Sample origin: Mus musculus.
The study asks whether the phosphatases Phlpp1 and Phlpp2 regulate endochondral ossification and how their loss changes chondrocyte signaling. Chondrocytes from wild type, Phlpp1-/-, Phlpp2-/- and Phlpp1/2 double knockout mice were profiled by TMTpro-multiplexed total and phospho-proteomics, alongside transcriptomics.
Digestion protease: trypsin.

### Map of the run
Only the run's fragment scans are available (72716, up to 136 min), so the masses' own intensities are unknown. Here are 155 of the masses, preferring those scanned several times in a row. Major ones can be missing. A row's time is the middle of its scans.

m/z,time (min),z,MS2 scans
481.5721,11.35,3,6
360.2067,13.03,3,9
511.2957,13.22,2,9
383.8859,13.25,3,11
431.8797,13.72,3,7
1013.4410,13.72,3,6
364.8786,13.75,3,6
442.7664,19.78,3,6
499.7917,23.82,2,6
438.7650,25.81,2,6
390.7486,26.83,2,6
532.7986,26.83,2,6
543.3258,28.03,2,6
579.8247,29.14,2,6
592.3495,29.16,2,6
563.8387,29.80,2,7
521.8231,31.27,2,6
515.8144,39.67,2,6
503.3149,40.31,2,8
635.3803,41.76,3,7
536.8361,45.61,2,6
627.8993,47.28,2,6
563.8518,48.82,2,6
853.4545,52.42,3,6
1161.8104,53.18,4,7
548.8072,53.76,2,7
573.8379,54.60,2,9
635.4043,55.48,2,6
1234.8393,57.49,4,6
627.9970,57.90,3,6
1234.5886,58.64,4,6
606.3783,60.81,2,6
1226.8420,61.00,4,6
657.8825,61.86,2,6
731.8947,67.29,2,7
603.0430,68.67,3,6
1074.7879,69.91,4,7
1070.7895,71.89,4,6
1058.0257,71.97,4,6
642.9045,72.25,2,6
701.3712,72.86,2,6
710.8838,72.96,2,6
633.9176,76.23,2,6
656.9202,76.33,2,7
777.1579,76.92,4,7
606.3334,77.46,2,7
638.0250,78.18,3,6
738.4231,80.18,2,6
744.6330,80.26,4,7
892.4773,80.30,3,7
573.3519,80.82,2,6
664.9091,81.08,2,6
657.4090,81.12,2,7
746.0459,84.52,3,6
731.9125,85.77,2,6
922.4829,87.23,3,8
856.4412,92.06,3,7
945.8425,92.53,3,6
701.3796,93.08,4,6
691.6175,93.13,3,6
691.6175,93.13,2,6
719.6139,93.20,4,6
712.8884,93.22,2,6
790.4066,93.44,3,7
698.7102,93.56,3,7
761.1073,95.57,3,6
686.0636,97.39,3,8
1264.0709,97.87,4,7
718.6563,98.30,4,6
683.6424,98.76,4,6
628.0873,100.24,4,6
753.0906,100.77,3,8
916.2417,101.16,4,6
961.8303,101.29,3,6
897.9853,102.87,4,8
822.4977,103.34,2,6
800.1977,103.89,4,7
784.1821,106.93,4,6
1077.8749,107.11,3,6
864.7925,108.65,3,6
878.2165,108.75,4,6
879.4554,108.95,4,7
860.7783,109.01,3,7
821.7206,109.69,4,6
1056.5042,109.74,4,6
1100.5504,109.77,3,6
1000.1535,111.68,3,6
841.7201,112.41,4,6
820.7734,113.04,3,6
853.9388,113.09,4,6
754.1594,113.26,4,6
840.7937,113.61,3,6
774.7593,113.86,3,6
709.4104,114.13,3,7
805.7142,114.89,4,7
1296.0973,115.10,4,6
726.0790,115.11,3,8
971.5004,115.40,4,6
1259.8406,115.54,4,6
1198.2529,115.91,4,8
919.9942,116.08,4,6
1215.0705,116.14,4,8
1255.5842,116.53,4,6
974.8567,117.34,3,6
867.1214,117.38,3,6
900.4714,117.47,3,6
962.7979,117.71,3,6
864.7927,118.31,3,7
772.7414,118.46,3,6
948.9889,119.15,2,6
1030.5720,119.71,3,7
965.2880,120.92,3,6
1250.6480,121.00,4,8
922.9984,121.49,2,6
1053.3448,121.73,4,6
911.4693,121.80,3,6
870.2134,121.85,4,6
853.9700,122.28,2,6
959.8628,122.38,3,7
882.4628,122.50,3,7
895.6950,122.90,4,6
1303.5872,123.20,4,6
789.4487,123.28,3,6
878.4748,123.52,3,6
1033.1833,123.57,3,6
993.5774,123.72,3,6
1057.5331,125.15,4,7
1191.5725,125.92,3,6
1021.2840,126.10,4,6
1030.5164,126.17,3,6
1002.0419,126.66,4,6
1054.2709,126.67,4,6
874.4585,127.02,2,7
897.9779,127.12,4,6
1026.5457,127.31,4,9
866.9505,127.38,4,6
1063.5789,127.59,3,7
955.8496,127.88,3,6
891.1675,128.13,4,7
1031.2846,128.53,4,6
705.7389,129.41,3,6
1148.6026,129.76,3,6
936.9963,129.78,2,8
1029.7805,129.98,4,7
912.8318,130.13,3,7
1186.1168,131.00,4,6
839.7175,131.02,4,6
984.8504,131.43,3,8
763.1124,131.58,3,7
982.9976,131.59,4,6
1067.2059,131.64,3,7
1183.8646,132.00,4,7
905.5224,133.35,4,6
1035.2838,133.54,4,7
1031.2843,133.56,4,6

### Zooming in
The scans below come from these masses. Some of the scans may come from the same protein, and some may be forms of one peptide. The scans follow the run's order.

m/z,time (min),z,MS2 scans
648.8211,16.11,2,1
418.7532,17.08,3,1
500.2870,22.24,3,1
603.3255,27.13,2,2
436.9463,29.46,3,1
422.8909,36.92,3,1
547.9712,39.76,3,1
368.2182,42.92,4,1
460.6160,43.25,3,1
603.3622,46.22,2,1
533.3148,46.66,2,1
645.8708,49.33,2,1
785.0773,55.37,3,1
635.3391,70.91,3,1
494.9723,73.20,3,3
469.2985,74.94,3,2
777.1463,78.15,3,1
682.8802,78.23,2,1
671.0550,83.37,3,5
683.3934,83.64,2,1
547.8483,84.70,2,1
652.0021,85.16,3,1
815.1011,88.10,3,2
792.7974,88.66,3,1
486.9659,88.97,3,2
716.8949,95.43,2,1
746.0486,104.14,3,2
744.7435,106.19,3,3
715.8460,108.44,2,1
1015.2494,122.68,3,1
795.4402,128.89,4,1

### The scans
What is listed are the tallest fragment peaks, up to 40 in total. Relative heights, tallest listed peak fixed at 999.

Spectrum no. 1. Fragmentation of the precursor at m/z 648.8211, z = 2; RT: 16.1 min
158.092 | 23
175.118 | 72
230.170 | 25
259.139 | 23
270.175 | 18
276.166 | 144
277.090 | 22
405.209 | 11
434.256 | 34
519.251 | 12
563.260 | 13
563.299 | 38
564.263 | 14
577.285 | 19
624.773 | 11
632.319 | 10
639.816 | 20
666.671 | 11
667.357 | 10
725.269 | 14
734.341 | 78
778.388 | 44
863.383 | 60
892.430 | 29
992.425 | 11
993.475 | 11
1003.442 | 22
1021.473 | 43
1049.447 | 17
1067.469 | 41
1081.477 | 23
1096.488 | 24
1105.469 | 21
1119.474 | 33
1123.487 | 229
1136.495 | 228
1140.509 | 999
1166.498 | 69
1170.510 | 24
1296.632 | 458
Fragment assignments:
- 175.118: y1
- 276.166: y2
- 405.209: y3
- 519.251: y4
- 734.341: y6
- 863.383: y7
- 434.256: b1
- 563.299: b2
- 778.388: b4
- 892.430: b5
- 1021.473: b6
- 158.092: y1-NH3
- 259.139: y2-NH3
- 632.319: b3-H2O
- 993.475: a6
- 639.816: p-H2O^2
- 1296.632: p
Putative peptide: [TMTpro]-EESQNETR
Confidence: 99%
Could also be: none
Protein: Liprin-alpha 1 (Ppfia1, B8QI33)

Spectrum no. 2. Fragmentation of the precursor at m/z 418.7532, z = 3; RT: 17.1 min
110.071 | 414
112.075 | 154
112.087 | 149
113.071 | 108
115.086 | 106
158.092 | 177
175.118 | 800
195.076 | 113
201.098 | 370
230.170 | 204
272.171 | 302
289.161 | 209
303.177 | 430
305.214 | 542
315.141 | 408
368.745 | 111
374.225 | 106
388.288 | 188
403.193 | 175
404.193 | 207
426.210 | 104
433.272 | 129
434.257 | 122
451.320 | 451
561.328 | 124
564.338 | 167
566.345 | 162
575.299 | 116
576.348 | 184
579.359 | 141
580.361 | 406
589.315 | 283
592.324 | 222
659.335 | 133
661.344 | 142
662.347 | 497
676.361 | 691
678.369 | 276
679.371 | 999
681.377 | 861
Fragment assignments: -
Putative peptide: unidentified

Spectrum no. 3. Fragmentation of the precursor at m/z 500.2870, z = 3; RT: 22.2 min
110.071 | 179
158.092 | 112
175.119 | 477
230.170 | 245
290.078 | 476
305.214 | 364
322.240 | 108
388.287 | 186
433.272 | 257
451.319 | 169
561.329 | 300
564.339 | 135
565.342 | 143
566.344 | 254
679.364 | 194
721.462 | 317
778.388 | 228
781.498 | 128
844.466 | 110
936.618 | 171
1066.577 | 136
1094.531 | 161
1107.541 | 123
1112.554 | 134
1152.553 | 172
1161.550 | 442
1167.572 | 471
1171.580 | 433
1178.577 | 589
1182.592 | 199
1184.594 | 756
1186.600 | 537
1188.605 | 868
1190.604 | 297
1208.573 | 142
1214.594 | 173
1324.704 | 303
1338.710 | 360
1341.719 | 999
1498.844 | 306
Fragment assignments:
- 175.119: y1
- 721.462: y3
- 1066.577: y6
- 433.272: b1
- 778.388: b4
- 158.092: y1-NH3
- 1498.844: p
- 305.214: tag ion
Putative peptide: [TMTpro]-QTEDK[TMTpro]NR
Confidence: 90%
Could also be: none
Protein: Liprin-alpha 1 (Ppfia1, B8QI33)

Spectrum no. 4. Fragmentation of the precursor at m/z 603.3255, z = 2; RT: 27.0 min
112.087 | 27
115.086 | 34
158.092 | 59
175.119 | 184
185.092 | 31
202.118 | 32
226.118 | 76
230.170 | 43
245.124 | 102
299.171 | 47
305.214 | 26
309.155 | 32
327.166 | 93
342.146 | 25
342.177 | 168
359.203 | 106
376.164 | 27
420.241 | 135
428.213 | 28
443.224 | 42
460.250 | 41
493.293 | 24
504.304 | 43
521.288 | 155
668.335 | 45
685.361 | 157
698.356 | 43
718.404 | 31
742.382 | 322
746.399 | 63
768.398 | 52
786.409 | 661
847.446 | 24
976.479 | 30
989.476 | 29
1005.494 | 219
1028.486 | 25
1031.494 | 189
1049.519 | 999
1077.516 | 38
Fragment assignments:
- 175.119: y1
- 359.203: y3
- 460.250: y4
- 685.361: y6
- 786.409: y7
- 420.241: b1
- 521.288: b2
- 746.399: b4
- 847.446: b5
- 158.092: y1-NH3
- 245.124: y2-NH3
- 342.177: y3-NH3
- 443.224: y4-NH3
- 668.335: y6-NH3
- 768.398: y7-H2O
- 493.293: a2
- 718.404: a4
- 185.092: int. PS
- 226.118: int. PQ
- 309.155: int. TPQ-H2O
- 327.166: int. TPQ
- 428.213: int. TPQT
- 112.087: imm(R-NH3)
- 305.214: tag ion
Putative peptide: [TMTpro]-DTPQTPSR
Confidence: 99%
Could also be: none
Protein: Serine/arginine repetitive matrix protein 2 (Srrm2, Q8BTI8)

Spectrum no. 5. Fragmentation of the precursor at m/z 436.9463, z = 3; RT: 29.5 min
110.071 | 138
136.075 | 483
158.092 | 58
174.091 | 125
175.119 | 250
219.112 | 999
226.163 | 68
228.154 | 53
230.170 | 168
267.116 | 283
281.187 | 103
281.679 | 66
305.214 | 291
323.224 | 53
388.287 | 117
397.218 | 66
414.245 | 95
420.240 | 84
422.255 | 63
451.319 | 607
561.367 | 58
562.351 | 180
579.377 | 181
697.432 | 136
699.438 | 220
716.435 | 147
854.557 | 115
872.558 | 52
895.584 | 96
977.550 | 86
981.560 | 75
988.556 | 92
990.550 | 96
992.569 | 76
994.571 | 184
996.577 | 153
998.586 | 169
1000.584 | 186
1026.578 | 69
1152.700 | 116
Fragment assignments: -
Putative peptide: unknown

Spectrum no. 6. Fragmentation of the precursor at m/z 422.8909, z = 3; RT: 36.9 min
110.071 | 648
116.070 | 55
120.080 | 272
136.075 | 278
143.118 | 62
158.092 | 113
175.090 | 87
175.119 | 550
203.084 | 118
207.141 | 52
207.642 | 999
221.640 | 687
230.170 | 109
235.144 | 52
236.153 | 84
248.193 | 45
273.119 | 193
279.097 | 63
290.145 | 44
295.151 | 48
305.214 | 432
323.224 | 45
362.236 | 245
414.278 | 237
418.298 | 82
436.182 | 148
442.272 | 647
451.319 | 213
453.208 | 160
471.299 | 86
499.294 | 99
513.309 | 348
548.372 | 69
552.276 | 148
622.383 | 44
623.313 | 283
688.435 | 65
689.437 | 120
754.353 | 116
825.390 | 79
Fragment assignments:
- 175.119: y1
- 290.145: y2
- 453.208: y3
- 552.276: y4
- 623.313: y5
- 754.353: y6
- 825.390: y7
- 442.272: b1
- 221.640: b1^2
- 513.309: b2
- 158.092: y1-NH3
- 273.119: y2-NH3
- 436.182: y3-NH3
- 414.278: a1
- 175.090: int. AM-CO
- 203.084: int. AM
- 279.097: int. YD
- 110.071: imm(H)
- 136.075: imm(Y)
- 305.214: tag ion
Putative peptide: [TMTpro]-HAMAVYDR
Confidence: 99%
Could also be: none
Protein: Pre-mRNA-splicing factor SYF1 (Xab2, Q9DCD2)

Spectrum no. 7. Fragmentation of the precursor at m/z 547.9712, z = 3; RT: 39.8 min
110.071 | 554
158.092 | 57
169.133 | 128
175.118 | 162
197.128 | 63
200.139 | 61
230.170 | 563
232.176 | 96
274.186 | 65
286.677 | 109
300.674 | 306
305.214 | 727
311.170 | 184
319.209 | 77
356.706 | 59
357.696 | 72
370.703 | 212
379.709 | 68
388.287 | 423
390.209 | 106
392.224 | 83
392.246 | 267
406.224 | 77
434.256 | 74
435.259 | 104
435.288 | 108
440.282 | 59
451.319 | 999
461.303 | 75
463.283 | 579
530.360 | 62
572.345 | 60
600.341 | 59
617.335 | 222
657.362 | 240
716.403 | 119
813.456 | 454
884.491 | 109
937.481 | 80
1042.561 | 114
Fragment assignments:
- 175.118: y1
- 390.209: y4
- 617.335: y6
- 716.403: y7
- 813.456: y8
- 884.491: y9
- 1042.561: y11
- 392.246: b1
- 463.283: b2
- 600.341: b3
- 300.674: b3^2
- 657.362: b4
- 379.709: b5^2
- 158.092: y1-NH3
- 370.703: b5-H2O^2
- 406.224: b6-H2O^2
- 435.288: a2
- 572.345: a3
- 169.133: int. PV-CO
- 197.128: int. PV
- 311.170: int. PVN
- 110.071: imm(H)
- 305.214: tag ion
Putative peptide: [TMTpro]-SAHGTAPVNIAGSR
Confidence: 99%
Could also be: none
Protein: Serine/arginine repetitive matrix protein 2 (Srrm2, Q8BTI8)

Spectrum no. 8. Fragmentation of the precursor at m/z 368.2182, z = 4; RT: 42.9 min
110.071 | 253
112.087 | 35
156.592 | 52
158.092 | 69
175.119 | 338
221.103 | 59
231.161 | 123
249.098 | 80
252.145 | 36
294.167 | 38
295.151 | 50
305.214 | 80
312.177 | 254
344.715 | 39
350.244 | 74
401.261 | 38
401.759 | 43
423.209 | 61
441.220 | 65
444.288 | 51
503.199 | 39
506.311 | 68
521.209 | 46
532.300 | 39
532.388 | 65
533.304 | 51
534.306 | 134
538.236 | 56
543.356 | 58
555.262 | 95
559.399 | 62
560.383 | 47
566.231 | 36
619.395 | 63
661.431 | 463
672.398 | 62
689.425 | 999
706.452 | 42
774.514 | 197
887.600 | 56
Fragment assignments:
- 175.119: y1
- 312.177: y2
- 156.592: y2^2
- 441.220: y3
- 555.262: y4
- 231.161: b1^2
- 560.383: b2
- 689.425: b3
- 401.759: b4^2
- 158.092: y1-NH3
- 294.167: y2-H2O
- 295.151: y2-NH3
- 423.209: y3-H2O
- 538.236: y4-NH3
- 543.356: b2-NH3
- 672.398: b3-NH3
- 506.311: b6-H2O^2
- 532.388: a2
- 661.431: a3
- 110.071: imm(H)
- 112.087: imm(R-NH3)
- 305.214: tag ion
Putative peptide: [TMTpro]-RVEILNEHR
Confidence: 99%
Could also be: none
Protein: Structural maintenance of chromosomes protein 4 (Smc4, Q8CG47)

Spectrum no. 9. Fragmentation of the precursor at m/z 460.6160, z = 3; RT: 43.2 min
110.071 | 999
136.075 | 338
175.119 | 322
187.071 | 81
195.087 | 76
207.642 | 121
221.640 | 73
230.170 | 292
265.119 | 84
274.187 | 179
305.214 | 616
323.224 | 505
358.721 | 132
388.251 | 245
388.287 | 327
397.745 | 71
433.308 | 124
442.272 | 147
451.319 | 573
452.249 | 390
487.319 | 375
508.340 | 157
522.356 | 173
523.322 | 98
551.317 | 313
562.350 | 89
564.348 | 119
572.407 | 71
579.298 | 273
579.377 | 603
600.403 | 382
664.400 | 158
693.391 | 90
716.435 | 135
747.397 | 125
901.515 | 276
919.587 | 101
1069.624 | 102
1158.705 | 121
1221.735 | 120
Fragment assignments:
- 451.319: y1
- 522.356: y2
- 579.377: y3
- 716.435: y4
- 358.721: y4^2
- 452.249: b1
- 551.317: b2
- 664.400: b3
- 433.308: y1-H2O
- 562.350: y3-NH3
- 487.319: b2-CH4SO
- 600.403: b3-CH4SO
- 523.322: a2
- 110.071: imm(H)
- 305.214: tag ion
Putative peptide: [TMTpro]-M[Oxidation]VLHGAK[TMTpro]
Confidence: 99%
Could also be: none
Protein: ER membrane protein complex subunit 8 (Emc8, O70378)

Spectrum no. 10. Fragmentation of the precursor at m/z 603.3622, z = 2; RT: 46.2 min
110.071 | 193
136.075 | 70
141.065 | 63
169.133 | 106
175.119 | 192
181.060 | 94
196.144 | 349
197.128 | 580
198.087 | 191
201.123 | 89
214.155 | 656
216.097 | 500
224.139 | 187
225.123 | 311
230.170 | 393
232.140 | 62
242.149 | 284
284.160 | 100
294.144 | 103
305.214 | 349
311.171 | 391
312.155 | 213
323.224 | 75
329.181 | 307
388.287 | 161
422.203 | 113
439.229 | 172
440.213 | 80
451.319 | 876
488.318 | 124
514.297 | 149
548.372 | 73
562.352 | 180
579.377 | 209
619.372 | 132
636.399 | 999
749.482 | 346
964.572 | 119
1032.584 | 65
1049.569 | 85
Fragment assignments:
- 451.319: y1
- 579.377: y2
- 636.399: y3
- 749.482: y4
- 964.572: y6
- 242.149: b2
- 329.181: b3
- 562.352: y2-NH3
- 619.372: y3-NH3
- 224.139: b2-H2O
- 225.123: b2-NH3
- 311.171: b3-H2O
- 312.155: b3-NH3
- 439.229: b4-H2O
- 440.213: b4-NH3
- 214.155: a2
- 198.087: int. SQ-H2O
- 201.123: int. LS
- 216.097: int. SQ
- 305.214: tag ion
Putative peptide: QLSQLGQK[TMTpro]
Confidence: 99%
Could also be: none
Protein: Sec1 family domain-containing protein 1 (Scfd1, Q8BRF7)

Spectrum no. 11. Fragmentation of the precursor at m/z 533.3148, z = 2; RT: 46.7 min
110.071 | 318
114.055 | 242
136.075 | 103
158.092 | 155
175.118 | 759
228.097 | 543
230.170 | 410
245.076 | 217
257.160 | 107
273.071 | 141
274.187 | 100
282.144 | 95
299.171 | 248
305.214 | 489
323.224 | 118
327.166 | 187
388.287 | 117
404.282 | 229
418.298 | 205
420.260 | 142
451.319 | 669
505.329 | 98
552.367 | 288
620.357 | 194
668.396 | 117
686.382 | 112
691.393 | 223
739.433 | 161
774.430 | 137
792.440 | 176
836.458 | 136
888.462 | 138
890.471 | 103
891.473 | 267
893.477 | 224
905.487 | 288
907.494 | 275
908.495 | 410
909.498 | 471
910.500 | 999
Fragment assignments:
- 175.118: y1
- 274.187: y2
- 418.298: b1
- 620.357: b3
- 691.393: b4
- 792.440: b5
- 158.092: y1-NH3
- 257.160: y2-NH3
- 774.430: b5-H2O
- 505.329: a2
- 305.214: tag ion
Putative peptide: [TMTpro]-LDSATVR
Confidence: 95%
Could also be: none
Protein: Liprin-alpha 1 (Ppfia1, B8QI33)

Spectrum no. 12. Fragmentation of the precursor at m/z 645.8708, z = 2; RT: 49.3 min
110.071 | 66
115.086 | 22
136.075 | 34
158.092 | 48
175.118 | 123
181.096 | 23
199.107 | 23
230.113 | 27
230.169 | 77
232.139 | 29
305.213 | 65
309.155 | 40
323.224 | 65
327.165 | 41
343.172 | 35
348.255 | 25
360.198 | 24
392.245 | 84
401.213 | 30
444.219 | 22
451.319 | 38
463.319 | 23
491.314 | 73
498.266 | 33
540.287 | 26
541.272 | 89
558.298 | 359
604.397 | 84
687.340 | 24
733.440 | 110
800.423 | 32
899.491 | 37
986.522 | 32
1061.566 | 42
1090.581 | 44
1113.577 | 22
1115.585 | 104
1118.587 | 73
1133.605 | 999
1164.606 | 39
Fragment assignments:
- 175.118: y1
- 232.139: y2
- 360.198: y3
- 558.298: y5
- 687.340: y6
- 800.423: y7
- 899.491: y8
- 392.245: b1
- 491.314: b2
- 604.397: b3
- 733.440: b4
- 158.092: y1-NH3
- 343.172: y3-NH3
- 444.219: y4-NH3
- 540.287: y5-H2O
- 541.272: y5-NH3
- 463.319: a2
- 309.155: int. PTQ-H2O
- 327.165: int. PTQ
- 305.213: tag ion
Putative peptide: [TMTpro]-SVLEPTQGR
Confidence: 99%
Could also be: none
Protein: Protein-L-histidine N-pros-methyltransferase (Mettl9, Q9EPL4)

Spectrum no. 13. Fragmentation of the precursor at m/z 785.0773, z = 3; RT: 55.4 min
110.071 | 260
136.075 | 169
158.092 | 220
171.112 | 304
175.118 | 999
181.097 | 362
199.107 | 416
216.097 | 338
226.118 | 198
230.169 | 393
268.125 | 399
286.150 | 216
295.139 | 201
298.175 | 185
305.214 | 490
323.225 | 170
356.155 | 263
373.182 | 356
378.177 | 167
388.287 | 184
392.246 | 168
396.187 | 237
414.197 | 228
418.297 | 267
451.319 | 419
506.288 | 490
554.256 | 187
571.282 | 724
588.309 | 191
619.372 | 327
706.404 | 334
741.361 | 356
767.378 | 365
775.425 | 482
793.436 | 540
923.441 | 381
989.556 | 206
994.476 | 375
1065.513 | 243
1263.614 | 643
Fragment assignments:
- 175.118: y1
- 923.441: y9
- 994.476: y10
- 1065.513: y11
- 1263.614: y13
- 392.246: b1
- 506.288: b2
- 619.372: b3
- 706.404: b4
- 793.436: b5
- 989.556: b7
- 158.092: y1-NH3
- 775.425: b5-H2O
- 171.112: int. TP-CO
- 181.097: int. TP-H2O
- 199.107: int. TP
- 298.175: int. PVT
- 305.214: tag ion
Putative peptide: [TMTpro]-SNISSPVTPTAASSSSTTPTR
Confidence: 99%
Could also be: none
Protein: TP53-binding protein 1 (Tp53bp1, P70399)

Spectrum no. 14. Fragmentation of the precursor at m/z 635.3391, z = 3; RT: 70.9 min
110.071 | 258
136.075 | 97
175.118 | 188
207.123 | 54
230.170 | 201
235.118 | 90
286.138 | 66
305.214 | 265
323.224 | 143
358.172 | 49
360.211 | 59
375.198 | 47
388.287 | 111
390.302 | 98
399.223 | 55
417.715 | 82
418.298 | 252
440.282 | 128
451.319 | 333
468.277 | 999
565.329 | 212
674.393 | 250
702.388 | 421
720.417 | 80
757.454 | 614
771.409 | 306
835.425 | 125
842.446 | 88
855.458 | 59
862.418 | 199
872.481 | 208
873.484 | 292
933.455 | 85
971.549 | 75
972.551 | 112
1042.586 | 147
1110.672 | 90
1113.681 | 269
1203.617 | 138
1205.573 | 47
Fragment assignments:
- 175.118: y1
- 375.198: y3
- 757.454: y7
- 872.481: y8
- 971.549: y9
- 1042.586: y10
- 468.277: b1
- 565.329: b2
- 702.388: b3
- 862.418: b4
- 933.455: b5
- 358.172: y3-NH3
- 855.458: y8-NH3
- 440.282: a1
- 674.393: a3
- 207.123: int. PH-CO
- 235.118: int. PH
- 286.138: int. AVN[Deamidated]
- 399.223: int. N[Deamidated]GLL
- 110.071: imm(H)
- 136.075: imm(Y)
- 305.214: tag ion
Putative peptide: [TMTpro]-YPHC[Carbamidomethyl]AVN[Deamidated]GLLVAER
Confidence: 99%
Could also be: none
Protein: ER membrane protein complex subunit 8 (Emc8, O70378)

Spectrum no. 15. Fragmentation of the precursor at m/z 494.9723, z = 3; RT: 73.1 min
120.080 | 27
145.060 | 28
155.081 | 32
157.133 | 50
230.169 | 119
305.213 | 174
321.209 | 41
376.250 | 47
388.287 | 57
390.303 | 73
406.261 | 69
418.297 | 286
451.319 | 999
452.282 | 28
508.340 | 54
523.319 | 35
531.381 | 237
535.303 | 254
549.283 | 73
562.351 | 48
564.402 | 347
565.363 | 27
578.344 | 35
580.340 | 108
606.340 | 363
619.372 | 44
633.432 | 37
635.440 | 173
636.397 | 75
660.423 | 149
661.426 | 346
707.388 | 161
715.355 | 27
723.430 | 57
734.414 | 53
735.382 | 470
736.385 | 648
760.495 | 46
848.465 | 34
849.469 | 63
Fragment assignments:
- 451.319: y1
- 564.402: y2
- 635.440: y3
- 406.261: b1
- 535.303: b2
- 606.340: b3
- 735.382: b4
- 848.465: b5
- 578.344: a3
- 707.388: a4
- 305.213: tag ion
Putative peptide: [TMTpro]-TEAEIALK[TMTpro]
Confidence: 90%
Could also be: none
Protein: Plectin (Plec, Q9QXS1)

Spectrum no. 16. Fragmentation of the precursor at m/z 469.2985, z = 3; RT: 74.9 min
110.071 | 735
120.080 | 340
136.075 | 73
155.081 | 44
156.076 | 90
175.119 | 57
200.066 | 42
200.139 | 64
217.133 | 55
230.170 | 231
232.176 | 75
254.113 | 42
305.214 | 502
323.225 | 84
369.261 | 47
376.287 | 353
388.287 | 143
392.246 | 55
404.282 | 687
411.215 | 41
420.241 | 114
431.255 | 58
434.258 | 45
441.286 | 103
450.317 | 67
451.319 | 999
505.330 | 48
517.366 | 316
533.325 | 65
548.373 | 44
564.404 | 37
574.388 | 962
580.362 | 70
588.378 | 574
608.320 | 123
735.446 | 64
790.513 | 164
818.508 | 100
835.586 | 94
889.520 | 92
Fragment assignments:
- 451.319: y1
- 588.378: y2
- 735.446: y3
- 889.520: y5
- 404.282: b1
- 517.366: b2
- 574.388: b3
- 818.508: b5
- 376.287: a1
- 790.513: a5
- 155.081: int. GP
- 110.071: imm(H)
- 120.080: imm(F)
- 305.214: tag ion
Putative peptide: [TMTpro]-VLGPFHK[TMTpro]
Confidence: 99%
Could also be: none
Protein: Structural maintenance of chromosomes protein 4 (Smc4, Q8CG47)

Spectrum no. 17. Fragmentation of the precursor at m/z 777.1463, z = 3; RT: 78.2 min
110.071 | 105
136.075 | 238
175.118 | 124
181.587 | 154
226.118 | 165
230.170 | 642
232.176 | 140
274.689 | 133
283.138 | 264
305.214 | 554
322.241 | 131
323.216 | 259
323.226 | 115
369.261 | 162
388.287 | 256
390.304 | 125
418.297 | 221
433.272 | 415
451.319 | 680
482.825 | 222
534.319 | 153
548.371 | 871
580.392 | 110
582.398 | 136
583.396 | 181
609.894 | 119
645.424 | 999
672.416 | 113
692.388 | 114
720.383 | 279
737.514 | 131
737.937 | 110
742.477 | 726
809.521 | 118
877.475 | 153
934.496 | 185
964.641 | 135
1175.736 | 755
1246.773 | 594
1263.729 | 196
Fragment assignments:
- 451.319: y1
- 548.371: y2
- 274.689: y2^2
- 645.424: y3
- 323.216: y3^2
- 742.477: y4
- 418.297: b1
- 964.641: b3
- 482.825: b3^2
- 1175.736: b5
- 1246.773: b6
- 672.416: b7^2
- 737.937: b8^2
- 390.304: a1
- 283.138: int. PNA
- 305.214: tag ion
Putative peptide: [TMTpro]-LK[TMTpro]NPNAPMLPPPK[TMTpro]
Confidence: 99%
Could also be: none
Protein: U2 snRNP-associated SURP motif-containing protein (U2surp, Q6NV83)

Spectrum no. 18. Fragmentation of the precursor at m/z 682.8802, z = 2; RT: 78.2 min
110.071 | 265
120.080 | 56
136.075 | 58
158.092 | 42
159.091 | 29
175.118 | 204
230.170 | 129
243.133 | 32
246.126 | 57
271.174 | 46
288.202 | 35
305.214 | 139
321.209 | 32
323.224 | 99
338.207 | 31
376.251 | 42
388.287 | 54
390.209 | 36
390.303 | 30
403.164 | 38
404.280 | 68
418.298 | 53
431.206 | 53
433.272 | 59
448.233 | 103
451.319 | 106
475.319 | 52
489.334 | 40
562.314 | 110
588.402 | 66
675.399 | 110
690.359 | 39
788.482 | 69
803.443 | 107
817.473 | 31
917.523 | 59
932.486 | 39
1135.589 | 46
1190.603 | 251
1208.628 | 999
Fragment assignments:
- 175.118: y1
- 288.202: y2
- 448.233: y3
- 690.359: y5
- 803.443: y6
- 932.486: y7
- 433.272: b1
- 562.314: b2
- 675.399: b3
- 788.482: b4
- 917.523: b5
- 158.092: y1-NH3
- 271.174: y2-NH3
- 431.206: y3-NH3
- 403.164: int. LEC[Carbamidomethyl]
- 305.214: tag ion
Putative peptide: [TMTpro]-QELLEC[Carbamidomethyl]IR
Confidence: 99%
Could also be: none
Protein: Branched-chain-amino-acid aminotransferase, mitochondrial (Bcat2, O35855)

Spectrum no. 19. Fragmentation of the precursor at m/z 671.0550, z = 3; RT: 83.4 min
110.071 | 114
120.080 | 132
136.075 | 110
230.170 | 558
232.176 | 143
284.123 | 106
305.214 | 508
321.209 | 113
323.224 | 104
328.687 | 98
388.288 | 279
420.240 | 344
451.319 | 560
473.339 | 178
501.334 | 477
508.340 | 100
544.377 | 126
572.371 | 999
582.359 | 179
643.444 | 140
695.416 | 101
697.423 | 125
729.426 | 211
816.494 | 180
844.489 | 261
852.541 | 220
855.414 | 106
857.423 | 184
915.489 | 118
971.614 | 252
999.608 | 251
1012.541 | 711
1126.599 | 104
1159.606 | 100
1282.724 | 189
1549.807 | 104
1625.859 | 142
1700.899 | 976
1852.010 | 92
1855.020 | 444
Fragment assignments:
- 451.319: y1
- 582.359: y2
- 729.426: y3
- 915.489: y5
- 1012.541: y6
- 1159.606: y7
- 420.240: b1
- 852.541: b2
- 999.608: b3
- 1282.724: b6
- 971.614: a3
- 284.123: int. PGE
- 120.080: imm(F)
- 305.214: tag ion
Putative peptide: [TMTpro]-DK[TMTpro]FPGEFMK[TMTpro]
Confidence: 99%
Could also be: none
Protein: FACT complex subunit SPT16 (Supt16h, Q920B9)

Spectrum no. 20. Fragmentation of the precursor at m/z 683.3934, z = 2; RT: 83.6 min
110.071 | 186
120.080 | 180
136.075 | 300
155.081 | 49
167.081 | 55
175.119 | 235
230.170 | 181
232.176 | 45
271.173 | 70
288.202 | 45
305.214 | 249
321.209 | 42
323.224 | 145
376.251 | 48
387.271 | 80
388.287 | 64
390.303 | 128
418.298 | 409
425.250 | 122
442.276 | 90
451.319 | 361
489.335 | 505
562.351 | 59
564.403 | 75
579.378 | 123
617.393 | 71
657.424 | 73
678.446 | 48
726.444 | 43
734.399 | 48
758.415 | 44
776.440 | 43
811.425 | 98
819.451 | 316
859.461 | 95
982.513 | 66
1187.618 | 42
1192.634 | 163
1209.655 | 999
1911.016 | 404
Fragment assignments:
- 175.119: y1
- 288.202: y2
- 442.276: y4
- 376.251: b1
- 811.425: b5
- 271.173: y2-NH3
- 425.250: y4-NH3
- 120.080: imm(F)
- 305.214: tag ion
Putative peptide: [TMTpro]-ASFSNLPGLR
Confidence: 90%
Could also be: none
Protein: G-protein-signaling modulator 2 (Gpsm2, Q8VDU0)
Likely also present: [TMTpro]-IAQSDYIPTQQDVLR, charge 3, m/z 684.37; its peaks: y3 387.271, b2 489.335, b3 617.393, y6 758.415, b5 819.451, y7 859.461, b6 982.513

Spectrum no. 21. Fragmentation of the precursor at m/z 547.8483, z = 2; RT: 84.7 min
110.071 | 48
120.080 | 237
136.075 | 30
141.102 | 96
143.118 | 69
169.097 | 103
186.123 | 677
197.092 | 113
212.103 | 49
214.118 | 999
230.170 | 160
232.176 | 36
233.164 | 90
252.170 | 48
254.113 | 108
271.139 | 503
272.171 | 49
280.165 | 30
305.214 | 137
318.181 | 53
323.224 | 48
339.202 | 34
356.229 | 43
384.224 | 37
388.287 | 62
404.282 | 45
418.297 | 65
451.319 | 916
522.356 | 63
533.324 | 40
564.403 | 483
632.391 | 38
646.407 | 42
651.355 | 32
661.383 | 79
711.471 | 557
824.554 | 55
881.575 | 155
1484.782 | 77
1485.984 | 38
Fragment assignments:
- 451.319: y1
- 564.403: y2
- 711.471: y3
- 824.554: y4
- 881.575: y5
- 214.118: b2
- 271.139: b3
- 384.224: b4
- 197.092: b2-NH3
- 254.113: b3-NH3
- 186.123: a2
- 356.229: a4
- 318.181: int. GIF
- 120.080: imm(F)
- 305.214: tag ion
Putative peptide: NVGIFLK[TMTpro]
Confidence: 98%
Could also be: none
Protein: FACT complex subunit SPT16 (Supt16h, Q920B9)

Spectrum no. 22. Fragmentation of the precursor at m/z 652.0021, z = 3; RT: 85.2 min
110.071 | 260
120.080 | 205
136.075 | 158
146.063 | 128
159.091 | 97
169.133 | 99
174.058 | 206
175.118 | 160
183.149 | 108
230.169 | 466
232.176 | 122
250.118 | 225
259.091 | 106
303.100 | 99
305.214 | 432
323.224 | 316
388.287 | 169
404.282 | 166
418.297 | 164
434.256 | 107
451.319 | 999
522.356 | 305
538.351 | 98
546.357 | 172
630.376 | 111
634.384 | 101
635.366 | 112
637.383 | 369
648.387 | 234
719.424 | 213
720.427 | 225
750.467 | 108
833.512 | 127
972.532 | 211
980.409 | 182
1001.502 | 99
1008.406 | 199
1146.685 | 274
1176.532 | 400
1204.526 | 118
Fragment assignments:
- 451.319: y1
- 522.356: y2
- 637.383: y3
- 750.467: y4
- 174.058: b1
- 303.100: b2
- 1008.406: b8
- 1204.526: b10
- 146.063: a1
- 980.409: a8
- 1176.532: a10
- 120.080: imm(F)
- 305.214: tag ion
Putative peptide: [Acetyl]-MEESGFREPVLDAK[TMTpro]
Confidence: 99%
Could also be: none
Protein: COMM domain-containing protein 6 (Commd6, Q3V4B5)

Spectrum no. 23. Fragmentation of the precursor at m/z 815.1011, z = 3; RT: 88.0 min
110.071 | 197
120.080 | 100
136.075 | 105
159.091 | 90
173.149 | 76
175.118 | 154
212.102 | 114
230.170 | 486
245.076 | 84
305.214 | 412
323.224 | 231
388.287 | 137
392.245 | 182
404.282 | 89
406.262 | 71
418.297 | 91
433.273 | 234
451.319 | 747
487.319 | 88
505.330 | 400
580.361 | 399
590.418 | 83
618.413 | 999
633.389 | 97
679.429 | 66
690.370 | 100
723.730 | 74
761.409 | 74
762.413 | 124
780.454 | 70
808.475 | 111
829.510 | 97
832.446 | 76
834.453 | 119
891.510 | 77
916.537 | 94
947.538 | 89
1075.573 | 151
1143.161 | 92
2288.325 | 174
Fragment assignments:
- 451.319: y1
- 580.361: y2
- 679.429: y3
- 808.475: y4
- 392.245: b1
- 505.330: b2
- 618.413: b3
- 829.510: b5
- 916.537: b6
- 891.510: y5-CH4SO
- 487.319: b2-H2O
- 590.418: a3
- 212.102: int. PN
- 245.076: int. DE
- 305.214: tag ion
Putative peptide: [TMTpro]-SLLPNSSQDELM[Oxidation]EVEK[TMTpro]
Confidence: 99%
Could also be: none
Protein: Serine/arginine repetitive matrix protein 2 (Srrm2, Q8BTI8)

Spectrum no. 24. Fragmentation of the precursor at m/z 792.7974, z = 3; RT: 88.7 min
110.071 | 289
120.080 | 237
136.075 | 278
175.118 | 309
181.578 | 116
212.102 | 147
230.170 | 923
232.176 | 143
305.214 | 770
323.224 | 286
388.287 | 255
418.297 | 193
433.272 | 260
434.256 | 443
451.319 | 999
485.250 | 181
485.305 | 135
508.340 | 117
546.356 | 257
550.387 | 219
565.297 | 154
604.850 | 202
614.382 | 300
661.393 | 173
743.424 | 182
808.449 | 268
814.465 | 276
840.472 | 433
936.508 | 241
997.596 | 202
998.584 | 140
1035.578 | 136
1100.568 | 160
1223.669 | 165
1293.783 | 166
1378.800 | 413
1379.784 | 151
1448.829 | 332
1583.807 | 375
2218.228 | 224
Fragment assignments:
- 451.319: y1
- 614.382: y2
- 743.424: y3
- 814.465: y4
- 998.584: y6
- 1379.784: y10
- 434.256: b1
- 565.297: b2
- 997.596: b3
- 604.850: b5^2
- 661.393: b6^2
- 1378.800: b7
- 136.075: imm(Y)
- 305.214: tag ion
Putative peptide: [TMTpro]-EMK[TMTpro]PNLGAIAEYK[TMTpro]
Confidence: 99%
Could also be: none
Protein: Structural maintenance of chromosomes protein 4 (Smc4, Q8CG47)

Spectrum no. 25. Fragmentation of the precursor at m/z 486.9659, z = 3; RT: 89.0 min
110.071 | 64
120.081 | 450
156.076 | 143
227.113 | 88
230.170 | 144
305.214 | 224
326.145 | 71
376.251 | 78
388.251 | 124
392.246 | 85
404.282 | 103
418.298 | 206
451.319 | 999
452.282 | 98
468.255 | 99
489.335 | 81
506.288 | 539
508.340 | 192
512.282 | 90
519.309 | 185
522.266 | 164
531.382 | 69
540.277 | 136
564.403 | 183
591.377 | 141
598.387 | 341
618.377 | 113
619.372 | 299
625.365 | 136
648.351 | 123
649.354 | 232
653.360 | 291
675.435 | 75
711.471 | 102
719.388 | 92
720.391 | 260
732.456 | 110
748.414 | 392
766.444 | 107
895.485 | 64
Fragment assignments:
- 451.319: y1
- 598.387: y2
- 711.471: y3
- 392.246: b1
- 506.288: b2
- 619.372: b3
- 748.414: b4
- 591.377: a3
- 120.081: imm(F)
- 305.214: tag ion
Putative peptide: [TMTpro]-SNLELFK[TMTpro]
Confidence: 99%
Could also be: none
Protein: U2 snRNP-associated SURP motif-containing protein (U2surp, Q6NV83)

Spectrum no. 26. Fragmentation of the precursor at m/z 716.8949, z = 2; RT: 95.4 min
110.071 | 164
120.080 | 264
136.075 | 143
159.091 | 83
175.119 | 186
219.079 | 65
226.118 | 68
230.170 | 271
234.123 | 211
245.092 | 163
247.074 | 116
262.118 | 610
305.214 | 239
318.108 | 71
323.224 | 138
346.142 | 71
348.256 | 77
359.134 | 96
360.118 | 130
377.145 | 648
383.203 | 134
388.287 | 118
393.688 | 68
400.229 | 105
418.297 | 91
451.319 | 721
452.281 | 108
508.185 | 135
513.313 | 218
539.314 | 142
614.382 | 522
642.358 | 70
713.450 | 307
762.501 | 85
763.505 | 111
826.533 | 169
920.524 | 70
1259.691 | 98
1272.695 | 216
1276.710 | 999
Fragment assignments:
- 451.319: y1
- 614.382: y2
- 713.450: y3
- 826.533: y4
- 262.118: b2
- 377.145: b3
- 508.185: b4
- 245.092: b2-NH3
- 359.134: b3-H2O
- 360.118: b3-NH3
- 234.123: a2
- 219.079: int. DM-CO
- 247.074: int. DM
- 346.142: int. DMV
- 120.080: imm(F)
- 136.075: imm(Y)
- 305.214: tag ion
Putative peptide: NFDMVIVYK[TMTpro]
Confidence: 99%
Could also be: none
Protein: FACT complex subunit SPT16 (Supt16h, Q920B9)

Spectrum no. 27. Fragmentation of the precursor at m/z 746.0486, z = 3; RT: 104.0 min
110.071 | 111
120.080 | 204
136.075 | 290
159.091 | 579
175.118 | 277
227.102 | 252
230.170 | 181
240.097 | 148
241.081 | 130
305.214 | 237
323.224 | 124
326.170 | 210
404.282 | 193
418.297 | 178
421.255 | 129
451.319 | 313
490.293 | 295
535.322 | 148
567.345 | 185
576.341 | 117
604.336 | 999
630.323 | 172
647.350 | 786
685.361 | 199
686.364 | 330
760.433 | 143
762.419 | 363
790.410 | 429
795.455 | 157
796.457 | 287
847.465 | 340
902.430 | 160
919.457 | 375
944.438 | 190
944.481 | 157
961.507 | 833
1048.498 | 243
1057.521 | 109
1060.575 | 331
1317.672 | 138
Fragment assignments:
- 175.118: y1
- 421.255: y3
- 647.350: y5
- 760.433: y6
- 847.465: y7
- 961.507: y8
- 1060.575: y9
- 1317.672: y11
- 490.293: b2
- 604.336: b3
- 790.410: b4
- 919.457: b5
- 1048.498: b6
- 630.323: y5-NH3
- 944.481: y8-NH3
- 902.430: b5-NH3
- 576.341: a3
- 762.419: a4
- 227.102: int. PE
- 326.170: int. PEV
- 120.080: imm(F)
- 159.091: imm(W)
- 305.214: tag ion
Putative peptide: [TMTpro]-GQNWEEQVNSLPEVFR
Confidence: 99%
Could also be: none
Protein: Protein-L-histidine N-pros-methyltransferase (Mettl9, Q9EPL4)

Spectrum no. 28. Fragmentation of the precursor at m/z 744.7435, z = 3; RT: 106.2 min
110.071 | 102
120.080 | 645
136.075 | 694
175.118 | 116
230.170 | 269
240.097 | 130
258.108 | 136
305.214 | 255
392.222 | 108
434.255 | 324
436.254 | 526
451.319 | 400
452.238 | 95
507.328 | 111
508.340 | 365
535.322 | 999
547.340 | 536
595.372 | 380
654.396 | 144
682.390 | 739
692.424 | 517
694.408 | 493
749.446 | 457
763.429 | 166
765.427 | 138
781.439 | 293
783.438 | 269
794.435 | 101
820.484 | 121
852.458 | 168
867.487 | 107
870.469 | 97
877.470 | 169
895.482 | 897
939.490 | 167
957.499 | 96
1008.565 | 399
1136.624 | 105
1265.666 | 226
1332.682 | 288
Fragment assignments:
- 451.319: y1
- 508.340: y2
- 595.372: y3
- 692.424: y4
- 749.446: y5
- 820.484: y6
- 434.255: b1
- 547.340: b2
- 694.408: b3
- 781.439: b4
- 895.482: b5
- 1008.565: b6
- 1136.624: b7
- 1265.666: b8
- 763.429: b4-H2O
- 877.470: b5-H2O
- 867.487: a5
- 240.097: int. QE-H2O
- 258.108: int. QE
- 120.080: imm(F)
- 305.214: tag ion
Putative peptide: [TMTpro]-ELFSNLQEFAGPSGK[TMTpro]
Confidence: 99%
Could also be: none
Protein: Methyltransferase hypoxia inducible domain containing 1 (Methig1, Q76I26)

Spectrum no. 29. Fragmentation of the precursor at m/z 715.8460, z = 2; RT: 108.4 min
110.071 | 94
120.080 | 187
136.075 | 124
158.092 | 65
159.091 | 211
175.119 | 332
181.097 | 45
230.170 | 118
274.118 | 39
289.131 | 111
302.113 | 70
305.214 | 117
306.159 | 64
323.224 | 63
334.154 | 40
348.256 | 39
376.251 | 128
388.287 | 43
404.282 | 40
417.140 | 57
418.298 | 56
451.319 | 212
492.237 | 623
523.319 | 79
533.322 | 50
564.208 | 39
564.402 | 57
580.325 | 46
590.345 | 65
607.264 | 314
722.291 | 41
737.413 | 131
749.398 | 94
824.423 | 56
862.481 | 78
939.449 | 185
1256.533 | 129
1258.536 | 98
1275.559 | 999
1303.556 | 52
Fragment assignments:
- 175.119: y1
- 306.159: y2
- 492.237: y3
- 607.264: y4
- 722.291: y5
- 376.251: b1
- 523.319: b2
- 824.423: b4
- 939.449: b5
- 158.092: y1-NH3
- 289.131: y2-NH3
- 348.256: a1
- 274.118: int. WD-CO
- 302.113: int. WD
- 334.154: int. FW
- 417.140: int. WDD
- 564.208: int. FWDD
- 120.080: imm(F)
- 159.091: imm(W)
- 305.214: tag ion
Putative peptide: [TMTpro]-AFWDDWMR
Confidence: 99%
Could also be: none
Protein: Alpha-1,3-mannosyl-glycoprotein 2-beta-N-acetylglucosaminyltransferase (Mgat1, P27808)

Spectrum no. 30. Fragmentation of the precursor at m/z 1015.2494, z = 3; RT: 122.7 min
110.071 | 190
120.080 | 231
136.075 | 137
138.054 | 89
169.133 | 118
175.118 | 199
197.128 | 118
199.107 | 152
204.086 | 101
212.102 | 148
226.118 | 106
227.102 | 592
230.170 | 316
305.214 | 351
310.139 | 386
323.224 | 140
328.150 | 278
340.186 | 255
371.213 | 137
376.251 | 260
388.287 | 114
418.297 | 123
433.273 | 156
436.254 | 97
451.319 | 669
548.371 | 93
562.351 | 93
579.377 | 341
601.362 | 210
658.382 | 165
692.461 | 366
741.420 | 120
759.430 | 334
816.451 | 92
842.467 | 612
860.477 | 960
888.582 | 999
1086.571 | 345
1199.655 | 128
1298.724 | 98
Fragment assignments:
- 451.319: y1
- 579.377: y2
- 692.461: y3
- 888.582: y5
- 376.251: b1
- 433.273: b2
- 601.362: b4
- 658.382: b5
- 759.430: b6
- 860.477: b7
- 1086.571: b9
- 1199.655: b10
- 1298.724: b11
- 562.351: y2-NH3
- 741.420: b6-H2O
- 842.467: b7-H2O
- 169.133: int. PV-CO
- 197.128: int. PV
- 199.107: int. TP
- 212.102: int. NP
- 226.118: int. GPA
- 227.102: int. PE
- 310.139: int. TPE-H2O
- 328.150: int. TPE
- 340.186: int. PEL
- 120.080: imm(F)
- 305.214: tag ion
Putative peptide: [TMTpro]-AGPAGTTPELVGVNPETFLPVLQK[TMTpro]
Confidence: 99%
Could also be: none
Protein: Two pore channel protein 2 (Tpcn2, Q8BWC0)

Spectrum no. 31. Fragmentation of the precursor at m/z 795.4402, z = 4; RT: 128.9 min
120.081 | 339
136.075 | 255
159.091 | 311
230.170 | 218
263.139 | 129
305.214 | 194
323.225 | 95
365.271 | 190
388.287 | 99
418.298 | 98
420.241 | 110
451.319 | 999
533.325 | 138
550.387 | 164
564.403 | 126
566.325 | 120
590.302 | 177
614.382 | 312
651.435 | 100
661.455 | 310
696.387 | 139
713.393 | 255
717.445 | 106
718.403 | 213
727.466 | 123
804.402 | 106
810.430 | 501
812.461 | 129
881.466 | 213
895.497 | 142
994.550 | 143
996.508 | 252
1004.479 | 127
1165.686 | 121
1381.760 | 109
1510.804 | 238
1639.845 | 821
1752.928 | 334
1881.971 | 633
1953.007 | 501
Fragment assignments:
- 451.319: y1
- 614.382: y2
- 727.466: y3
- 717.445: b4
- 1165.686: b8
- 1381.760: b10
- 1510.804: b11
- 1639.845: b12
- 1752.928: b13
- 1881.971: b14
- 1953.007: b15
- 136.075: imm(Y)
- 305.214: tag ion
Putative peptide: [TMTpro]-ALVEPTLHSEEELEAIVESALYK[TMTpro]
Confidence: 98%
Could also be: none
Protein: Ras and Rab interactor 3 (Rin3, P59729)

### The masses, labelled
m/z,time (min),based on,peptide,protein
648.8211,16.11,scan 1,[TMTpro]-EESQNETR,Ppfia1
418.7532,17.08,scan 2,unlabelled,-
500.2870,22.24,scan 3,[TMTpro]-QTEDK[TMTpro]NR,Ppfia1
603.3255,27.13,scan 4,[TMTpro]-DTPQTPSR,Srrm2
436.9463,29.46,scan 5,unlabelled,-
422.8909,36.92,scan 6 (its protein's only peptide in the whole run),[TMTpro]-HAMAVYDR,Xab2 (rests on one peptide)
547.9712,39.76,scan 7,[TMTpro]-SAHGTAPVNIAGSR,Srrm2
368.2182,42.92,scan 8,[TMTpro]-RVEILNEHR,Smc4
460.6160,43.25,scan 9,[TMTpro]-M[Oxidation]VLHGAK[TMTpro],Emc8
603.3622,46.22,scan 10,QLSQLGQK[TMTpro],Scfd1
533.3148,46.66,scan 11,[TMTpro]-LDSATVR,Ppfia1
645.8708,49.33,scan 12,[TMTpro]-SVLEPTQGR,Mettl9
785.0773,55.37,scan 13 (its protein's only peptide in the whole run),[TMTpro]-SNISSPVTPTAASSSSTTPTR,Tp53bp1 (rests on one peptide)
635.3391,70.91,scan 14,[TMTpro]-YPHC[Carbamidomethyl]AVN[Deamidated]GLLVAER,Emc8
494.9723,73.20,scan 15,[TMTpro]-TEAEIALK[TMTpro],Plec
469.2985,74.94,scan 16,[TMTpro]-VLGPFHK[TMTpro],Smc4
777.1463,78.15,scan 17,[TMTpro]-LK[TMTpro]NPNAPMLPPPK[TMTpro],U2surp
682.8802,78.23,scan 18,[TMTpro]-QELLEC[Carbamidomethyl]IR,Bcat2
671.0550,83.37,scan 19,[TMTpro]-DK[TMTpro]FPGEFMK[TMTpro],Supt16h
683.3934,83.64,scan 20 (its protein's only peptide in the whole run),[TMTpro]-ASFSNLPGLR,Gpsm2 (rests on one peptide)
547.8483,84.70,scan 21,NVGIFLK[TMTpro],Supt16h
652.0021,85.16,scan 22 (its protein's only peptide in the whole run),[Acetyl]-MEESGFREPVLDAK[TMTpro],Commd6 (rests on one peptide)
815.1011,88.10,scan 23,[TMTpro]-SLLPNSSQDELM[Oxidation]EVEK[TMTpro],Srrm2
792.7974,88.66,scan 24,[TMTpro]-EMK[TMTpro]PNLGAIAEYK[TMTpro],Smc4
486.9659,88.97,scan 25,[TMTpro]-SNLELFK[TMTpro],U2surp
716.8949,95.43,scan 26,NFDMVIVYK[TMTpro],Supt16h
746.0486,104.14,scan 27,[TMTpro]-GQNWEEQVNSLPEVFR,Mettl9
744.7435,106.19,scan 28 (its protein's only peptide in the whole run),[TMTpro]-ELFSNLQEFAGPSGK[TMTpro],Methig1 (rests on one peptide)
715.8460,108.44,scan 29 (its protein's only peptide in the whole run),[TMTpro]-AFWDDWMR,Mgat1 (rests on one peptide)
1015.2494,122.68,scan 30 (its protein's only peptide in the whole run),[TMTpro]-AGPAGTTPELVGVNPETFLPVLQK[TMTpro],Tpcn2 (rests on one peptide)
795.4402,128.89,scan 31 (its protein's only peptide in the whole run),[TMTpro]-ALVEPTLHSEEELEAIVESALYK[TMTpro],Rin3 (rests on one peptide)

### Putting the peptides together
- Scans 1, 3 and 11: 3 peptides of Liprin-alpha 1 (Ppfia1, B8QI33). These scans cover residues 358-364, 1104-1111 and 1257-1263 of its 1267 residues.
- Scans 4, 7 and 23: 3 peptides of Serine/arginine repetitive matrix protein 2 (Srrm2, Q8BTI8). These scans cover residues 1188-1203, 1424-1431 and 2296-2309 of its 2703 residues.
- Scans 8, 16 and 24: 3 peptides of Structural maintenance of chromosomes protein 4 (Smc4, Q8CG47). These scans cover residues 98-104, 271-279 and 1083-1095 of its 1286 residues.
- Scans 9 and 14: 2 peptides of ER membrane protein complex subunit 8 (Emc8, O70378). These scans cover residues 14-34 of its 207 residues.
- Scans 12 and 27: 2 peptides of Protein-L-histidine N-pros-methyltransferase (Mettl9, Q9EPL4). These scans cover residues 227-235 and 266-281 of its 318 residues.
- Scans 17 and 25: 2 peptides of U2 snRNP-associated SURP motif-containing protein (U2surp, Q6NV83). These scans cover residues 202-208 and 391-403 of its 1029 residues.
- Scans 19, 21 and 26: 3 peptides of FACT complex subunit SPT16 (Supt16h, Q920B9). These scans cover residues 140-148, 427-433 and 854-862 of its 1047 residues.